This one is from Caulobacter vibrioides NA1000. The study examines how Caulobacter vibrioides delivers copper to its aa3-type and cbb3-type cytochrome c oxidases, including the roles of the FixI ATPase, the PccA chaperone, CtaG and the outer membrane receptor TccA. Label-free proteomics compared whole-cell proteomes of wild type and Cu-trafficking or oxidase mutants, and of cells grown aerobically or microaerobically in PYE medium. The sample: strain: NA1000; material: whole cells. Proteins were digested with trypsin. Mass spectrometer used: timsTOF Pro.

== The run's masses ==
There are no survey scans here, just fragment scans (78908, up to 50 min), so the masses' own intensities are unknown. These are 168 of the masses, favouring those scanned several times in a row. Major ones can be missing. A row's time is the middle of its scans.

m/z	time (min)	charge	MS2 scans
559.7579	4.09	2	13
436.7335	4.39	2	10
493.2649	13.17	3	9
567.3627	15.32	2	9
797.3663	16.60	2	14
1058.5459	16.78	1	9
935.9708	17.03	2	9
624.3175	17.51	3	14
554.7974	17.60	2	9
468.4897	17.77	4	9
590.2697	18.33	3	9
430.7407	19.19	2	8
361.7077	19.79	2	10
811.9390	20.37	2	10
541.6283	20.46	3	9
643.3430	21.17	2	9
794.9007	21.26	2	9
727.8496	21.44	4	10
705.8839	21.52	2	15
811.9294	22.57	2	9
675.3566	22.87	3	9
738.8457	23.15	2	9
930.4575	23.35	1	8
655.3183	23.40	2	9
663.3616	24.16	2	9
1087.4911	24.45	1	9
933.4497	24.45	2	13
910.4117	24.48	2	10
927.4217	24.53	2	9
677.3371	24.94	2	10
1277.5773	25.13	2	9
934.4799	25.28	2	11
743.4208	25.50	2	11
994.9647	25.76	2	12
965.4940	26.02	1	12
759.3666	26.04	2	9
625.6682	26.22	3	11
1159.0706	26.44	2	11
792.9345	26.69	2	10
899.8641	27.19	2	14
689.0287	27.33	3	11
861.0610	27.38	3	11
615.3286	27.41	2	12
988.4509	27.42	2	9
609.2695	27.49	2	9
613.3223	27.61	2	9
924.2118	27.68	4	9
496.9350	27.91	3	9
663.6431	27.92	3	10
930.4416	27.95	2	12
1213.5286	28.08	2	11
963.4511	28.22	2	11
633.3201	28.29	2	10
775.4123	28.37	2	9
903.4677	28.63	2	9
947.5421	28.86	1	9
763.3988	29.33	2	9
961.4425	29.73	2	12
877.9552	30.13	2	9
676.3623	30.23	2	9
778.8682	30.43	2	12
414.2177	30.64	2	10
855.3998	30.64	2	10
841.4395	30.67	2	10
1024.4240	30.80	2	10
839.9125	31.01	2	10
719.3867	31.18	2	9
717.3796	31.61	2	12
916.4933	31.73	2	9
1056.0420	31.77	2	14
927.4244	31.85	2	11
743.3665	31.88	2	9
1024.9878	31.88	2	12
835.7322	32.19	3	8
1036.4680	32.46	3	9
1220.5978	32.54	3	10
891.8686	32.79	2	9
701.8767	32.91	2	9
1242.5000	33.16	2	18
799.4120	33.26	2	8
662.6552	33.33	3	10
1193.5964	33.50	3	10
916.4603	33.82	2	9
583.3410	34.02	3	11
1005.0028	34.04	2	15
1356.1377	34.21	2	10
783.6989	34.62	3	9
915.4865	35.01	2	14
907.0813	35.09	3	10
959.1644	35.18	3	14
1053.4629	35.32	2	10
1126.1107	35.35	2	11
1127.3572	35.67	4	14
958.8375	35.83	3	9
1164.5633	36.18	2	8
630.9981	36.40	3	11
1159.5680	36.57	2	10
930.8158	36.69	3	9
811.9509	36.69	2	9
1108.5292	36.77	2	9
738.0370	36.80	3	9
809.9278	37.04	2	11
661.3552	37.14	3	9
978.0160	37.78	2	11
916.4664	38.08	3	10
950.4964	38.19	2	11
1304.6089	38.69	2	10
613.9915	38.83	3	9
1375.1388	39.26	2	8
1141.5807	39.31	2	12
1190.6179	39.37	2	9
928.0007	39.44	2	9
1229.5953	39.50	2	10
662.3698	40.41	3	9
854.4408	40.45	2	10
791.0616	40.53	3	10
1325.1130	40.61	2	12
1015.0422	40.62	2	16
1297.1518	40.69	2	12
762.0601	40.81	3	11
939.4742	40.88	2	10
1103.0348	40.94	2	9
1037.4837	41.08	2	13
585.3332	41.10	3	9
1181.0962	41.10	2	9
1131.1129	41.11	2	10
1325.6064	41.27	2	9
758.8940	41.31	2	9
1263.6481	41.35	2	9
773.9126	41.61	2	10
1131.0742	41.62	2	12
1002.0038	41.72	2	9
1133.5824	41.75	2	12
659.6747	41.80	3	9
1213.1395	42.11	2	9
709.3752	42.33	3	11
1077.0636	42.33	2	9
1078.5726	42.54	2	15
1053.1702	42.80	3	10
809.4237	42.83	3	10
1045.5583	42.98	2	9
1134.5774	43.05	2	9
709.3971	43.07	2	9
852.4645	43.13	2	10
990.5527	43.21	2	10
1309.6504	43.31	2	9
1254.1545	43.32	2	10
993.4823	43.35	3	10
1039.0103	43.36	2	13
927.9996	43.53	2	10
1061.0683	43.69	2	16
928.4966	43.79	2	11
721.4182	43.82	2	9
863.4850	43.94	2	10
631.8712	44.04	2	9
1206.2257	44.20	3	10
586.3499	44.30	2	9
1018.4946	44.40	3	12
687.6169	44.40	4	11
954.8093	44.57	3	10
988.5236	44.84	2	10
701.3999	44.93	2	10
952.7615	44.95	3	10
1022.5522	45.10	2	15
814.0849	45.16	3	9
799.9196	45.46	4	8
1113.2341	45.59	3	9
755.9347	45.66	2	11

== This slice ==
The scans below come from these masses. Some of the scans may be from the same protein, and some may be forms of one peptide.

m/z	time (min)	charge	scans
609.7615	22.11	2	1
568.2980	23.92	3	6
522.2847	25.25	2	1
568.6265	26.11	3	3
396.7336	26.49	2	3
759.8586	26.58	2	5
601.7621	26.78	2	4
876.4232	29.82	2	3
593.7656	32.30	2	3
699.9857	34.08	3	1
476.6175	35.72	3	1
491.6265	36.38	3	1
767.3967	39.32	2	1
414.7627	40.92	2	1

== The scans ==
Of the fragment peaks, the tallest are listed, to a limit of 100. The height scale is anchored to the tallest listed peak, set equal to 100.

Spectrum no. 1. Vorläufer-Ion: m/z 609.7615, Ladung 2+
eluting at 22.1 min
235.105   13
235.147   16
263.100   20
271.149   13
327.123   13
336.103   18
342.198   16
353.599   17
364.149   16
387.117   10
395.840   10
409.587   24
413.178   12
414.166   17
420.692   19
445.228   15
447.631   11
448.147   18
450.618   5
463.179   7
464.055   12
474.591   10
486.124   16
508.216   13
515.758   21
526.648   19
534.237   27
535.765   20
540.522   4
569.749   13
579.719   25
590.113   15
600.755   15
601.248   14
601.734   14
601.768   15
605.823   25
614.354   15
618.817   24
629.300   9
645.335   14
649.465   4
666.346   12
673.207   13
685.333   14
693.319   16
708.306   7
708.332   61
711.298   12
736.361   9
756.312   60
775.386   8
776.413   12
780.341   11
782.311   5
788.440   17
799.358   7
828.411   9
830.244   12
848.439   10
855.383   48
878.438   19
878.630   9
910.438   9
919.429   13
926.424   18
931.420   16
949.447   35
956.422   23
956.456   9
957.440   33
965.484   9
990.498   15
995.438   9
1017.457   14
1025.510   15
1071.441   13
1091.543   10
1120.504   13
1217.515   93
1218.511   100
Putative IDs:
- FDTM(ox)VTM(ox)ADR [99%]
Source protein: Glutamine synthetase (glnA, A0A0H3C9D7)
Peaks accounted for:
1218.511	precursor
708.332	y6
956.422	y8
263.100	b2
364.149	b3
600.755	precursor-H2O++
601.248	precursor-NH3++
235.105	a2
508.216	y4
1071.441	y9
711.298	b6

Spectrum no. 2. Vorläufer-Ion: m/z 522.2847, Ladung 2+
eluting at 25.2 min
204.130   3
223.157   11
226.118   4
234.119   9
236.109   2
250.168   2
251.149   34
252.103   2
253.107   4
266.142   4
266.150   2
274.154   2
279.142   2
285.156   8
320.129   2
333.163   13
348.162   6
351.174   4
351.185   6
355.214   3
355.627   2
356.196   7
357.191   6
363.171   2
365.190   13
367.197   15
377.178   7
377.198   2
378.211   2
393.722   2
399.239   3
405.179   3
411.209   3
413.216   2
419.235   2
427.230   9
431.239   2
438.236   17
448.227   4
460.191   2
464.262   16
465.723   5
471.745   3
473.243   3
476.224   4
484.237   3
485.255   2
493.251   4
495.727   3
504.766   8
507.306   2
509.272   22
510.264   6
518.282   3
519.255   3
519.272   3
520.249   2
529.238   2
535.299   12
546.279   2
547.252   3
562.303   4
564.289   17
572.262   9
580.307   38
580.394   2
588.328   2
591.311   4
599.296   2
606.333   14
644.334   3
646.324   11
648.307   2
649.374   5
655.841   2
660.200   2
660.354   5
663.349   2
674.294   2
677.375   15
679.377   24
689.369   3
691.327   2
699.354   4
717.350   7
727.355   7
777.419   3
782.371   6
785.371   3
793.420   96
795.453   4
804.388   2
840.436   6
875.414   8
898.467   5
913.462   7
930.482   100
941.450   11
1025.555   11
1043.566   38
Putative IDs:
- IHNVAAAYGK [99%]
Source protein: Glutamine synthetase (glnA, A0A0H3C9D7)
Peaks accounted for:
930.482	y9
793.420	y8
580.307	y6
1043.566	precursor
251.149	b2
679.377	y7
509.272	y5
438.236	y4
464.262	b4
367.197	y3
677.375	b7
606.333	b6
365.190	b3
535.299	b5
223.157	a2
285.156	int NVA
913.462	y9-NH3
840.436	b8
348.162	b3-NH3
660.354	b7-NH3
649.374	a7
518.282	b5-NH3
204.130	y2
588.328	b6-H2O
507.306	a5

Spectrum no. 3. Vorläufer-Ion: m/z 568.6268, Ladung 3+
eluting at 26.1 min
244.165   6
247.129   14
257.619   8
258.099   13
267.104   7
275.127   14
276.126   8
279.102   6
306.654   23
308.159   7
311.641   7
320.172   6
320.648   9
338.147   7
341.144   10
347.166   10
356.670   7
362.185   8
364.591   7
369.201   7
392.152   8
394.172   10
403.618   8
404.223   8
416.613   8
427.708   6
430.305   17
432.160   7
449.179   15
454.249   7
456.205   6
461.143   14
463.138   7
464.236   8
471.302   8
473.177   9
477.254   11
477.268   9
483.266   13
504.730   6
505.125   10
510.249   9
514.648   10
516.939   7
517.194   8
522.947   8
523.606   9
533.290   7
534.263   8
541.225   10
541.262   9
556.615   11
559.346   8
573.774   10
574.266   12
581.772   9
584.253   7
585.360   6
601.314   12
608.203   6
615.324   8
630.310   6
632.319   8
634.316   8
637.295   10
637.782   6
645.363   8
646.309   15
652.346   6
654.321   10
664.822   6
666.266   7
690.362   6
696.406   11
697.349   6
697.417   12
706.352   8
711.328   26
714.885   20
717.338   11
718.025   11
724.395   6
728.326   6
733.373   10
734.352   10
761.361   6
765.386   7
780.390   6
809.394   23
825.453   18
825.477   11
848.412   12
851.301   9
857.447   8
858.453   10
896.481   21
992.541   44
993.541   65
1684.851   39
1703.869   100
Putative IDs:
- HHHEVAPAQ(deam)HELGLK [99%]
Source protein: Glutamine synthetase (glnA, A0A0H3C9D7)
Peaks accounted for:
1703.869	precursor
993.541	y9
711.328	b6
896.481	y8
825.453	y7
430.305	y4
275.127	b2
247.129	a2
477.254	y13+++
696.406	y6
347.166	b6-H2O++
394.172	b3-H2O
541.225	b4
320.648	b5++
404.223	y7-H2O++
559.346	y5
311.641	b5-H2O++
338.147	int AQ(deam)H
637.782	b11++
504.730	b9++

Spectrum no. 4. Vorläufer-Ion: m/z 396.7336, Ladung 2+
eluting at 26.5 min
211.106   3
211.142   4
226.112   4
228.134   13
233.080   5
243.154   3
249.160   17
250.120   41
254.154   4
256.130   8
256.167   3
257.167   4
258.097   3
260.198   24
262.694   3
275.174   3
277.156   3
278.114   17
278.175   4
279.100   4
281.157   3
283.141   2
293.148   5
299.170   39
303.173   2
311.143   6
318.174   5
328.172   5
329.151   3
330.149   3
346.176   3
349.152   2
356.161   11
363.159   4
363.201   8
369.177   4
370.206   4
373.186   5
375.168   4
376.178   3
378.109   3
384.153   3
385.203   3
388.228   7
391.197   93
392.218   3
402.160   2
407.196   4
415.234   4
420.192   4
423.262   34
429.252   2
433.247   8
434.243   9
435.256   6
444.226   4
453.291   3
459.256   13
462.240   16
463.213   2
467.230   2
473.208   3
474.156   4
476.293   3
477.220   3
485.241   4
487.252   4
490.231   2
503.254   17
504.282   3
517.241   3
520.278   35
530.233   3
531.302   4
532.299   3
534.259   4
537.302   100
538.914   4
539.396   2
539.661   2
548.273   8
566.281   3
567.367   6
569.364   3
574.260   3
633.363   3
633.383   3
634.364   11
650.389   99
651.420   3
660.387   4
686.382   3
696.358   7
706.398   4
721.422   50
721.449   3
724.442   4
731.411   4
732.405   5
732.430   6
Putative IDs:
- AALNYLK [99%]
Source protein: Glutamine synthetase (glnA, A0A0H3C9D7)
Peaks accounted for:
537.302	y4
650.389	y5
391.197	int LNY
721.422	y6
299.170	int ALN
520.278	y4-NH3
423.262	y3
260.198	y2
388.228	precursor-NH3++
370.206	b4
256.167	b3
504.282	int LNYL
633.363	y5-NH3

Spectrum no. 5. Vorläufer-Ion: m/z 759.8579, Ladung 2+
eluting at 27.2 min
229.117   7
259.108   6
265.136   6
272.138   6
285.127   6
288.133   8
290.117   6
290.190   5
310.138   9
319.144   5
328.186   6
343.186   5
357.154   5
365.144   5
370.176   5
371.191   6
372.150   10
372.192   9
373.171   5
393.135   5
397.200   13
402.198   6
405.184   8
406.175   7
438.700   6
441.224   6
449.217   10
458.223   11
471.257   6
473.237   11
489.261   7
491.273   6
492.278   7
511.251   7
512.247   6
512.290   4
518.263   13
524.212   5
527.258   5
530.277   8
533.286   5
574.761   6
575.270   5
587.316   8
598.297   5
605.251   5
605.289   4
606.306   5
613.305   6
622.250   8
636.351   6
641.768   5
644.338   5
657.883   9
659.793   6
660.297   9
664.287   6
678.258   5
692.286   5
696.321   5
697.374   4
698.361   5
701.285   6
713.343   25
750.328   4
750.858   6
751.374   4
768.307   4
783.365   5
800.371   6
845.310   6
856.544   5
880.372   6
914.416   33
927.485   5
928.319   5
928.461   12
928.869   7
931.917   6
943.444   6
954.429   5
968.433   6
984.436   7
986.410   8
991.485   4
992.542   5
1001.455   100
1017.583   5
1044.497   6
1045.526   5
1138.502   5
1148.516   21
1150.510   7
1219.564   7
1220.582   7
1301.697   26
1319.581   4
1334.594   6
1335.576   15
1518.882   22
Putative IDs:
- AIN(deam)AFSNSTTNSYK [95%]
Source protein: Glutamine synthetase (glnA, A0A0H3C9D7)
Peaks accounted for:
1001.455	y9
914.416	y8
713.343	y6
1148.516	y10
518.263	b5
984.436	y9-NH3
1219.564	y11
511.251	y4
574.761	y10++
800.371	y7
750.858	precursor-H2O++
371.191	b4
1334.594	y12
365.144	int NSY
696.321	y6-NH3
605.289	b6

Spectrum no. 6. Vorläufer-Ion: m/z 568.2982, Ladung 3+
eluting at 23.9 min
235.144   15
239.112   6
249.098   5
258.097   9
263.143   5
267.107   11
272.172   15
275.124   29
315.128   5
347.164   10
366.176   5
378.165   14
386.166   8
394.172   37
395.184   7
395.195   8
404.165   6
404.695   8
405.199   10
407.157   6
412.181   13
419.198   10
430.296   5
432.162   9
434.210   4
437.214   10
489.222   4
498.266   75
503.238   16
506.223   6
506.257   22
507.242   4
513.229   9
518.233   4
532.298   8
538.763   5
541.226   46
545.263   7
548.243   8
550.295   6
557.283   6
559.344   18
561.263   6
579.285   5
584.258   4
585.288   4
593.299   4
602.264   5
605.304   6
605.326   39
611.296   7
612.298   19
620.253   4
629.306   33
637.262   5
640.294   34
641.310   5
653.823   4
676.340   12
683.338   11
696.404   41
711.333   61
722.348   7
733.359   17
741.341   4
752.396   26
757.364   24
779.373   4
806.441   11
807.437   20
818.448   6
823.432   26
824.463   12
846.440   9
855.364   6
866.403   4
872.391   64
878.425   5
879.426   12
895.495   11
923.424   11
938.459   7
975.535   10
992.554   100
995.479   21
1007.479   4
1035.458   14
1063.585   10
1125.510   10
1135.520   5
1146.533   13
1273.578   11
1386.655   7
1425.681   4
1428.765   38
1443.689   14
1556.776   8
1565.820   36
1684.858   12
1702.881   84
Against scan 3, this peptide measures about 0.99 Da lighter. The peaks in common include that scan's b2, b4, b6, y4, y5 and y6. Shifted by that mass: that scan's y7 to 824.463, y8 to 895.495, y9 to 992.554.
Putative IDs:
- HHHEVAPAQHELGLK [99%]
Source protein: Glutamine synthetase (glnA, A0A0H3C9D7)
Peaks accounted for:
992.554	y9
1702.881	precursor
711.333	b6
541.226	b4
696.404	y6
1428.765	y13
394.172	b3-H2O
1565.820	y14
640.294	b5
275.124	b2
807.437	y7-NH3
612.298	a5
559.344	y5
503.238	int HHEV
1443.689	b13
412.181	b3
824.463	y7
676.340	int PAQHEL
879.426	b8
895.495	y8
267.107	int HE
683.338	a6
806.441	y7-H2O
1273.578	b11
1063.585	y10
437.214	int HEVA
975.535	y9-NH3
347.164	b6-H2O++
513.229	a4
1556.776	b14
532.298	y10++
404.695	b7++
722.348	b13++
1386.655	b12
239.112	int HE-CO
404.165	int HHE
430.296	y4
249.098	int HE-H2O
366.176	int HEV
1007.479	b9
1425.681	b13-H2O
Apparently also in the isolation window: AAGDAFVTTER/2 at m/z 569.28, with b4 315.128, b5 386.166, y4 506.257, y5 605.326, y6 752.396, y7 823.432, y8 938.459, y9 995.479

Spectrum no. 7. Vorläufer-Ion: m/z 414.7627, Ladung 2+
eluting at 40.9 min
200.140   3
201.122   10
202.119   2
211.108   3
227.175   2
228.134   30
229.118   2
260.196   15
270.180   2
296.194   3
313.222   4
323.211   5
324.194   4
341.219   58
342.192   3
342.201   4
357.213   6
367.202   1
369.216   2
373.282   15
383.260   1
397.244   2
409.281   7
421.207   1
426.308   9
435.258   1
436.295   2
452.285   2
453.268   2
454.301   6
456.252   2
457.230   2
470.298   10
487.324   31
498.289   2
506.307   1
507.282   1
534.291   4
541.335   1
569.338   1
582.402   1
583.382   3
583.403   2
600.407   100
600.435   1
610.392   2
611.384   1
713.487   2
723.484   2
Putative IDs:
- DILNLIK [99%]
Source protein: Glutamine synthetase (glnA, A0A0H3C9D7)
Peaks accounted for:
600.407	y5
341.219	int ILN
487.324	y4
228.134	int LN
373.282	y3
260.196	y2
470.298	y4-NH3
201.122	a2
454.301	int ILNL
342.201	b3
324.194	b3-H2O
200.140	int LN-CO
583.382	y5-NH3
211.108	b2-H2O
456.252	b4
229.118	b2
227.175	int IL
713.487	y6
569.338	b5
541.335	a5

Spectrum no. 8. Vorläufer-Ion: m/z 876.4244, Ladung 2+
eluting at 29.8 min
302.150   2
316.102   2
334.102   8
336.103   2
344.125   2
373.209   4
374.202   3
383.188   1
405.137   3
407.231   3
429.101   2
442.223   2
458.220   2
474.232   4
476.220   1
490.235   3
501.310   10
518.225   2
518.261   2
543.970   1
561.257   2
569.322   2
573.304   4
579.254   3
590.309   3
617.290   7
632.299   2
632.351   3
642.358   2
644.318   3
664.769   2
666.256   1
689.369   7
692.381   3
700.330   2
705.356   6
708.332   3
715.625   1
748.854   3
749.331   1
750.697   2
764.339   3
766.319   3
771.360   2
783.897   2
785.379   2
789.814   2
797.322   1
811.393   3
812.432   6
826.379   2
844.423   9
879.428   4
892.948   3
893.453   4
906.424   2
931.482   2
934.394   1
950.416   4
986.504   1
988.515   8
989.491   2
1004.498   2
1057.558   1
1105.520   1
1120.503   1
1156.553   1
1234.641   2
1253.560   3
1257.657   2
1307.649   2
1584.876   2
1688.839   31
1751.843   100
Putative IDs:
- GEM(ox)LAVM(ox)GELGMKPEK [99%]
Source protein: Glutamine synthetase (glnA, A0A0H3C9D7)
Peaks accounted for:
1751.843	precursor
501.310	y4
844.423	precursor-CH4SO++
988.515	y9
334.102	b3
689.369	y6
617.290	b6
373.209	y3
644.318	y12-H2O++
764.339	b7
632.351	y5
490.235	a5
700.330	b7-CH4SO
931.482	y8
1234.641	y11
316.102	b3-H2O
518.225	b5
1120.503	b11

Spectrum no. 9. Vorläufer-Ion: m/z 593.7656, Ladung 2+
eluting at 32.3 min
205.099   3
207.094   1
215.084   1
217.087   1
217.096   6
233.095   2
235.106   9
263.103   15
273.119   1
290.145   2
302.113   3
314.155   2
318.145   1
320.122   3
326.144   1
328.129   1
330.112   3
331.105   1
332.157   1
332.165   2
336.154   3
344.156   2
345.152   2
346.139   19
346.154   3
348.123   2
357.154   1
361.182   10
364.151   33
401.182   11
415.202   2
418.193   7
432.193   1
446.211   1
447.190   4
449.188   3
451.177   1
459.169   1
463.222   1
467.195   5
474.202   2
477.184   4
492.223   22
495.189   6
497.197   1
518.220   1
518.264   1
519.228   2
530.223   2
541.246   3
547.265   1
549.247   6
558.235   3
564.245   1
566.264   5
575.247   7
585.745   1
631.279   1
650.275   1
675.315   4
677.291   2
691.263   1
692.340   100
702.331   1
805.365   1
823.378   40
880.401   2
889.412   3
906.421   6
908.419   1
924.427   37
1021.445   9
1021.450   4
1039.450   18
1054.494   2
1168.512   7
Against scan 1, this peptide measures about 31.99 Da lighter. The peaks in common include scan 1's b2 and b3. Shifted by that mass: scan 1's y8 to 924.427, y9 to 1039.450.
Putative IDs:
- FDTMVTMADR [99%]
Source protein: Glutamine synthetase (glnA, A0A0H3C9D7)
Peaks accounted for:
692.340	y6
823.378	y7
924.427	y8
364.151	b3
492.223	y4
346.139	b3-H2O
1039.450	y9
263.103	b2
361.182	y3
235.106	a2
1021.445	y9-H2O
495.189	b4
906.421	y8-H2O
467.195	a4
447.190	int DTMV
477.184	b4-H2O
675.315	y6-NH3
205.099	int TM-CO
336.154	a3
330.112	int DTM-H2O
233.095	int TM
677.291	b6-H2O
332.165	int TMV
290.145	y2
344.156	y3-NH3
348.123	int DTM
314.155	int TMV-H2O
273.119	y2-NH3
805.365	y7-H2O
215.084	int TM-H2O

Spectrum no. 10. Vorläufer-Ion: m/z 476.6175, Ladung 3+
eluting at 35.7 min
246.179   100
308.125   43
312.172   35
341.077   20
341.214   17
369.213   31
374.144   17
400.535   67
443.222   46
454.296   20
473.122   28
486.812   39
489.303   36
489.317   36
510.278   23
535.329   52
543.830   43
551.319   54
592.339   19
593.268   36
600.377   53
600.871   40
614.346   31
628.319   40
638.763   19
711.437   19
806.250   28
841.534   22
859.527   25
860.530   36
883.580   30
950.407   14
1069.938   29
Putative IDs:
- DILNLIKEKDVK [90%]
Source protein: Glutamine synthetase (glnA, A0A0H3C9D7)
Peaks accounted for:
246.179	y2
551.319	b5-H2O
600.377	y10++
543.830	y9++
486.812	y8++
489.303	y4
859.527	y7

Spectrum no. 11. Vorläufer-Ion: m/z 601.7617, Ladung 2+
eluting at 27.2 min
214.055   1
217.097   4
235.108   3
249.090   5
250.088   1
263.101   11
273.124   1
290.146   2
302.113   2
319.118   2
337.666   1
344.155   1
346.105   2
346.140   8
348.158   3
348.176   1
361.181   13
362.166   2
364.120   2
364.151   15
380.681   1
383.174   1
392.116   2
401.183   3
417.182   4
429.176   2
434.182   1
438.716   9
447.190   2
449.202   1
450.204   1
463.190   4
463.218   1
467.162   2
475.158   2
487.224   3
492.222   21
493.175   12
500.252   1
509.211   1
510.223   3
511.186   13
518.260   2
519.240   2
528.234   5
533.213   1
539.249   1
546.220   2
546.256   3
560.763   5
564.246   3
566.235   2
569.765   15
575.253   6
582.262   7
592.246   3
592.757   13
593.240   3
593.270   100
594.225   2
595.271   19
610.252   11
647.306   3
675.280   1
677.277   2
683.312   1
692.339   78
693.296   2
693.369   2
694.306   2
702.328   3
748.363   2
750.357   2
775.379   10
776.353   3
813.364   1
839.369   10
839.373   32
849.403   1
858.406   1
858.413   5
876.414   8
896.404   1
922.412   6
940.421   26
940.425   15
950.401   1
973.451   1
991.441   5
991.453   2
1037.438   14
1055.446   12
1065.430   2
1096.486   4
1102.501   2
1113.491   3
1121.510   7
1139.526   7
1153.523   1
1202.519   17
Against scan 1, this peptide measures about 16.00 Da lighter. The peaks in common include that scan's b2 and b3. Shifted by that mass: that scan's y4 to 492.222, y6 to 692.339, y8 to 940.425, y9 to 1055.446.
Putative IDs:
- FDTM(ox)VTMADR [99%]
Source protein: Glutamine synthetase (glnA, A0A0H3C9D7)
Peaks accounted for:
593.270	y5
692.339	y6
839.373	y7
492.222	y4
1202.519	precursor
364.151	b3
569.765	precursor-CH4SO++
940.425	y8
1037.438	y9-H2O
592.757	precursor-H2O++
361.181	y3
511.186	b4
493.175	b4-H2O
1055.446	y9
263.101	b2
610.252	b5
775.379	y7-CH4SO
346.140	b3-H2O
582.262	a5
575.253	y5-H2O
922.412	y8-H2O
249.090	int TM(ox)
528.234	y9++
235.108	a2
348.158	int TM(ox)V
647.306	b6-CH4SO
592.246	b5-H2O
546.256	b5-CH4SO
447.190	b4-CH4SO
364.120	int DTM(ox)
346.105	int DTM(ox)-H2O
991.453	y9-CH4SO
693.296	b6-H2O
290.146	y2
344.155	y3-NH3
337.666	y6-H2O++

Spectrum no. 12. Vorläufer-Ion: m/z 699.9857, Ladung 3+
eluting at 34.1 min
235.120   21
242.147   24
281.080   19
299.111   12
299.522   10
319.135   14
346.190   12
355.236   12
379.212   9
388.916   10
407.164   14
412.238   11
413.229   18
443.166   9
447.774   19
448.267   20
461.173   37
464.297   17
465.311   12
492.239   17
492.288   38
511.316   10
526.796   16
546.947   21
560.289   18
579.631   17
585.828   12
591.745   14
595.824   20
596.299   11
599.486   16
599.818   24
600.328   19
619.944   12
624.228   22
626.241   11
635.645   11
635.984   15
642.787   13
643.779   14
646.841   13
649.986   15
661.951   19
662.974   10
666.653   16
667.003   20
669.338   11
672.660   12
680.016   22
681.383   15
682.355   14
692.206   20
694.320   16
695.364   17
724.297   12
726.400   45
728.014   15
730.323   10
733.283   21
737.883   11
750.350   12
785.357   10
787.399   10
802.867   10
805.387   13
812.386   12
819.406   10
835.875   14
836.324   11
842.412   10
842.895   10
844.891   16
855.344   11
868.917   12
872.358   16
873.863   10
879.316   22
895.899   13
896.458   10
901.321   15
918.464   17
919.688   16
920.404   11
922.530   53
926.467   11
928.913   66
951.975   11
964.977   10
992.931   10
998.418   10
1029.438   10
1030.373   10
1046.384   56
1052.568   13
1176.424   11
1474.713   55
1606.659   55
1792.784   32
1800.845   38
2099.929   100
Putative IDs:
- LQLHPHPVEFEM(ox)YYKC(triox) [90%]
Source protein: Glutamine synthetase (glnA, A0A0H3C9D7)
Peaks accounted for:
928.913	y14++
1474.713	b12
1606.659	y12
922.530	b8
726.400	b6
1800.845	b14
492.288	b4
461.173	y3
242.147	b2
599.818	b10++
624.228	y4
281.080	y2-NH3
464.297	a4
872.358	y13++
694.320	precursor-NH3+++
355.236	b3
412.238	b7++
1176.424	y8
920.404	y14-NH3++
819.406	b13++
992.931	y15++
1030.373	y7-NH3
964.977	b15++
379.212	int QLH

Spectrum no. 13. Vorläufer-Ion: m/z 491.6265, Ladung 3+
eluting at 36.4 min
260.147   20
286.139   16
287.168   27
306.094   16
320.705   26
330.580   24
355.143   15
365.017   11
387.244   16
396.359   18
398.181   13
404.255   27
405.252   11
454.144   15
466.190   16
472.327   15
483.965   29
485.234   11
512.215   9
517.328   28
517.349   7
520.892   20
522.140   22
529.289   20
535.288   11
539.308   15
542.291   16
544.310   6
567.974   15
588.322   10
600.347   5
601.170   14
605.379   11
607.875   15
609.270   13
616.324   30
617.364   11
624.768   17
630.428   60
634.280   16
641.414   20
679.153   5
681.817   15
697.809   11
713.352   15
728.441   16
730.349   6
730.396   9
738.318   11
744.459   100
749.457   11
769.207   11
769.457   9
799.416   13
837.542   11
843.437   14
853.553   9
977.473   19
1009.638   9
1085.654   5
Putative IDs:
- STAKDILNLIKEK [99%]
Source protein: Glutamine synthetase (glnA, A0A0H3C9D7)
Peaks accounted for:
744.459	y6
630.428	y5
616.324	b6
517.328	y4
404.255	y3
405.252	y10+++
485.234	b5-H2O
1085.654	y9

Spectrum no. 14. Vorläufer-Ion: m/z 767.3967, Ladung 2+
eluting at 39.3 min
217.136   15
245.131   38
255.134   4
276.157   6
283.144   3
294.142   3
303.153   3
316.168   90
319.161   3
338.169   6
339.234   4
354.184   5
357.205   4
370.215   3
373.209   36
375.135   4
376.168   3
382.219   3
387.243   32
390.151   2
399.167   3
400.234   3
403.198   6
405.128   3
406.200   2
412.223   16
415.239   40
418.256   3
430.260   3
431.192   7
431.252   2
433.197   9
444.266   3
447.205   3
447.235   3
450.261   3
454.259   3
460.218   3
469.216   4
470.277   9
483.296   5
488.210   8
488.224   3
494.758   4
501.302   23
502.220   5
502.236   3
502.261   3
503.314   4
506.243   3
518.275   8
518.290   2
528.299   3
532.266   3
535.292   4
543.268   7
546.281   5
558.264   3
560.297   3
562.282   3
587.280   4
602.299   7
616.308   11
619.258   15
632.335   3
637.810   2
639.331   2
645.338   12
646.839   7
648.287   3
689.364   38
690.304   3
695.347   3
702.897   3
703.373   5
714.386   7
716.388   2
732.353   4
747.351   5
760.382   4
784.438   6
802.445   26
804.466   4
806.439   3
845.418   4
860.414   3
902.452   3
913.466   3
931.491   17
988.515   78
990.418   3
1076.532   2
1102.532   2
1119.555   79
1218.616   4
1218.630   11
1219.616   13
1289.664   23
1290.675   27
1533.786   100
Compared with scan 8, the neutral mass is about 218.06 Da lighter. Recurring here: that scan's y3, y4, y6, y8 and y9. Moved by the same mass: that scan's b7 to 546.281 (b5 here), b11 to 902.452 (b9 here).
Putative IDs:
- MLAVMGELGMKPEK [99%]
Source protein: Glutamine synthetase (glnA, A0A0H3C9D7)
Peaks accounted for:
1533.786	precursor
316.168	b3
1119.555	y10
988.515	y9
415.239	b4
245.131	b2
689.364	y6
373.209	y3
387.243	a4
1290.675	y12 isotope
802.445	y7
501.302	y4
1289.664	y12
931.491	y8
217.136	a2
645.338	y12++
784.438	y7-H2O
276.157	y2
546.281	b5
483.296	y4-H2O
732.353	b7
1218.616	y11
494.758	y9++
845.418	b8
902.452	b9
913.466	y8-H2O
632.335	y5
1102.532	y10-NH3

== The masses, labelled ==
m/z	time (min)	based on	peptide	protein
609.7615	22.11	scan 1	FDTM(ox)VTM(ox)ADR	glnA
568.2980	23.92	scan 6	HHHEVAPAQHELGLK	glnA
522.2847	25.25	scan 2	IHNVAAAYGK	glnA
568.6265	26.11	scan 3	HHHEVAPAQ(deam)HELGLK	glnA
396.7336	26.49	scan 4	AALNYLK	glnA
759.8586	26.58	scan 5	AIN(deam)AFSNSTTNSYK	glnA
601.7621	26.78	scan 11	FDTM(ox)VTMADR	glnA
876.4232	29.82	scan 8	GEM(ox)LAVM(ox)GELGMKPEK	glnA
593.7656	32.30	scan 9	FDTMVTMADR	glnA
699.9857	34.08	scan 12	LQLHPHPVEFEM(ox)YYKC(triox)	glnA
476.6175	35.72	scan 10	DILNLIKEKDVK	glnA
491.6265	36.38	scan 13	STAKDILNLIKEK	glnA
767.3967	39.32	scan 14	MLAVMGELGMKPEK	glnA
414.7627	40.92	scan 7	DILNLIK	glnA

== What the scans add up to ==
- Scans 1, 2, 3, 4, 5, 6, 7, 8, 9, 10, 11, 12, 13 and 14: 11 peptides of Glutamine synthetase (glnA, A0A0H3C9D7). These scans cover residues 2-17, 112-118, 195-235, 243-252, 308-321 and 454-469 of its 469 residues.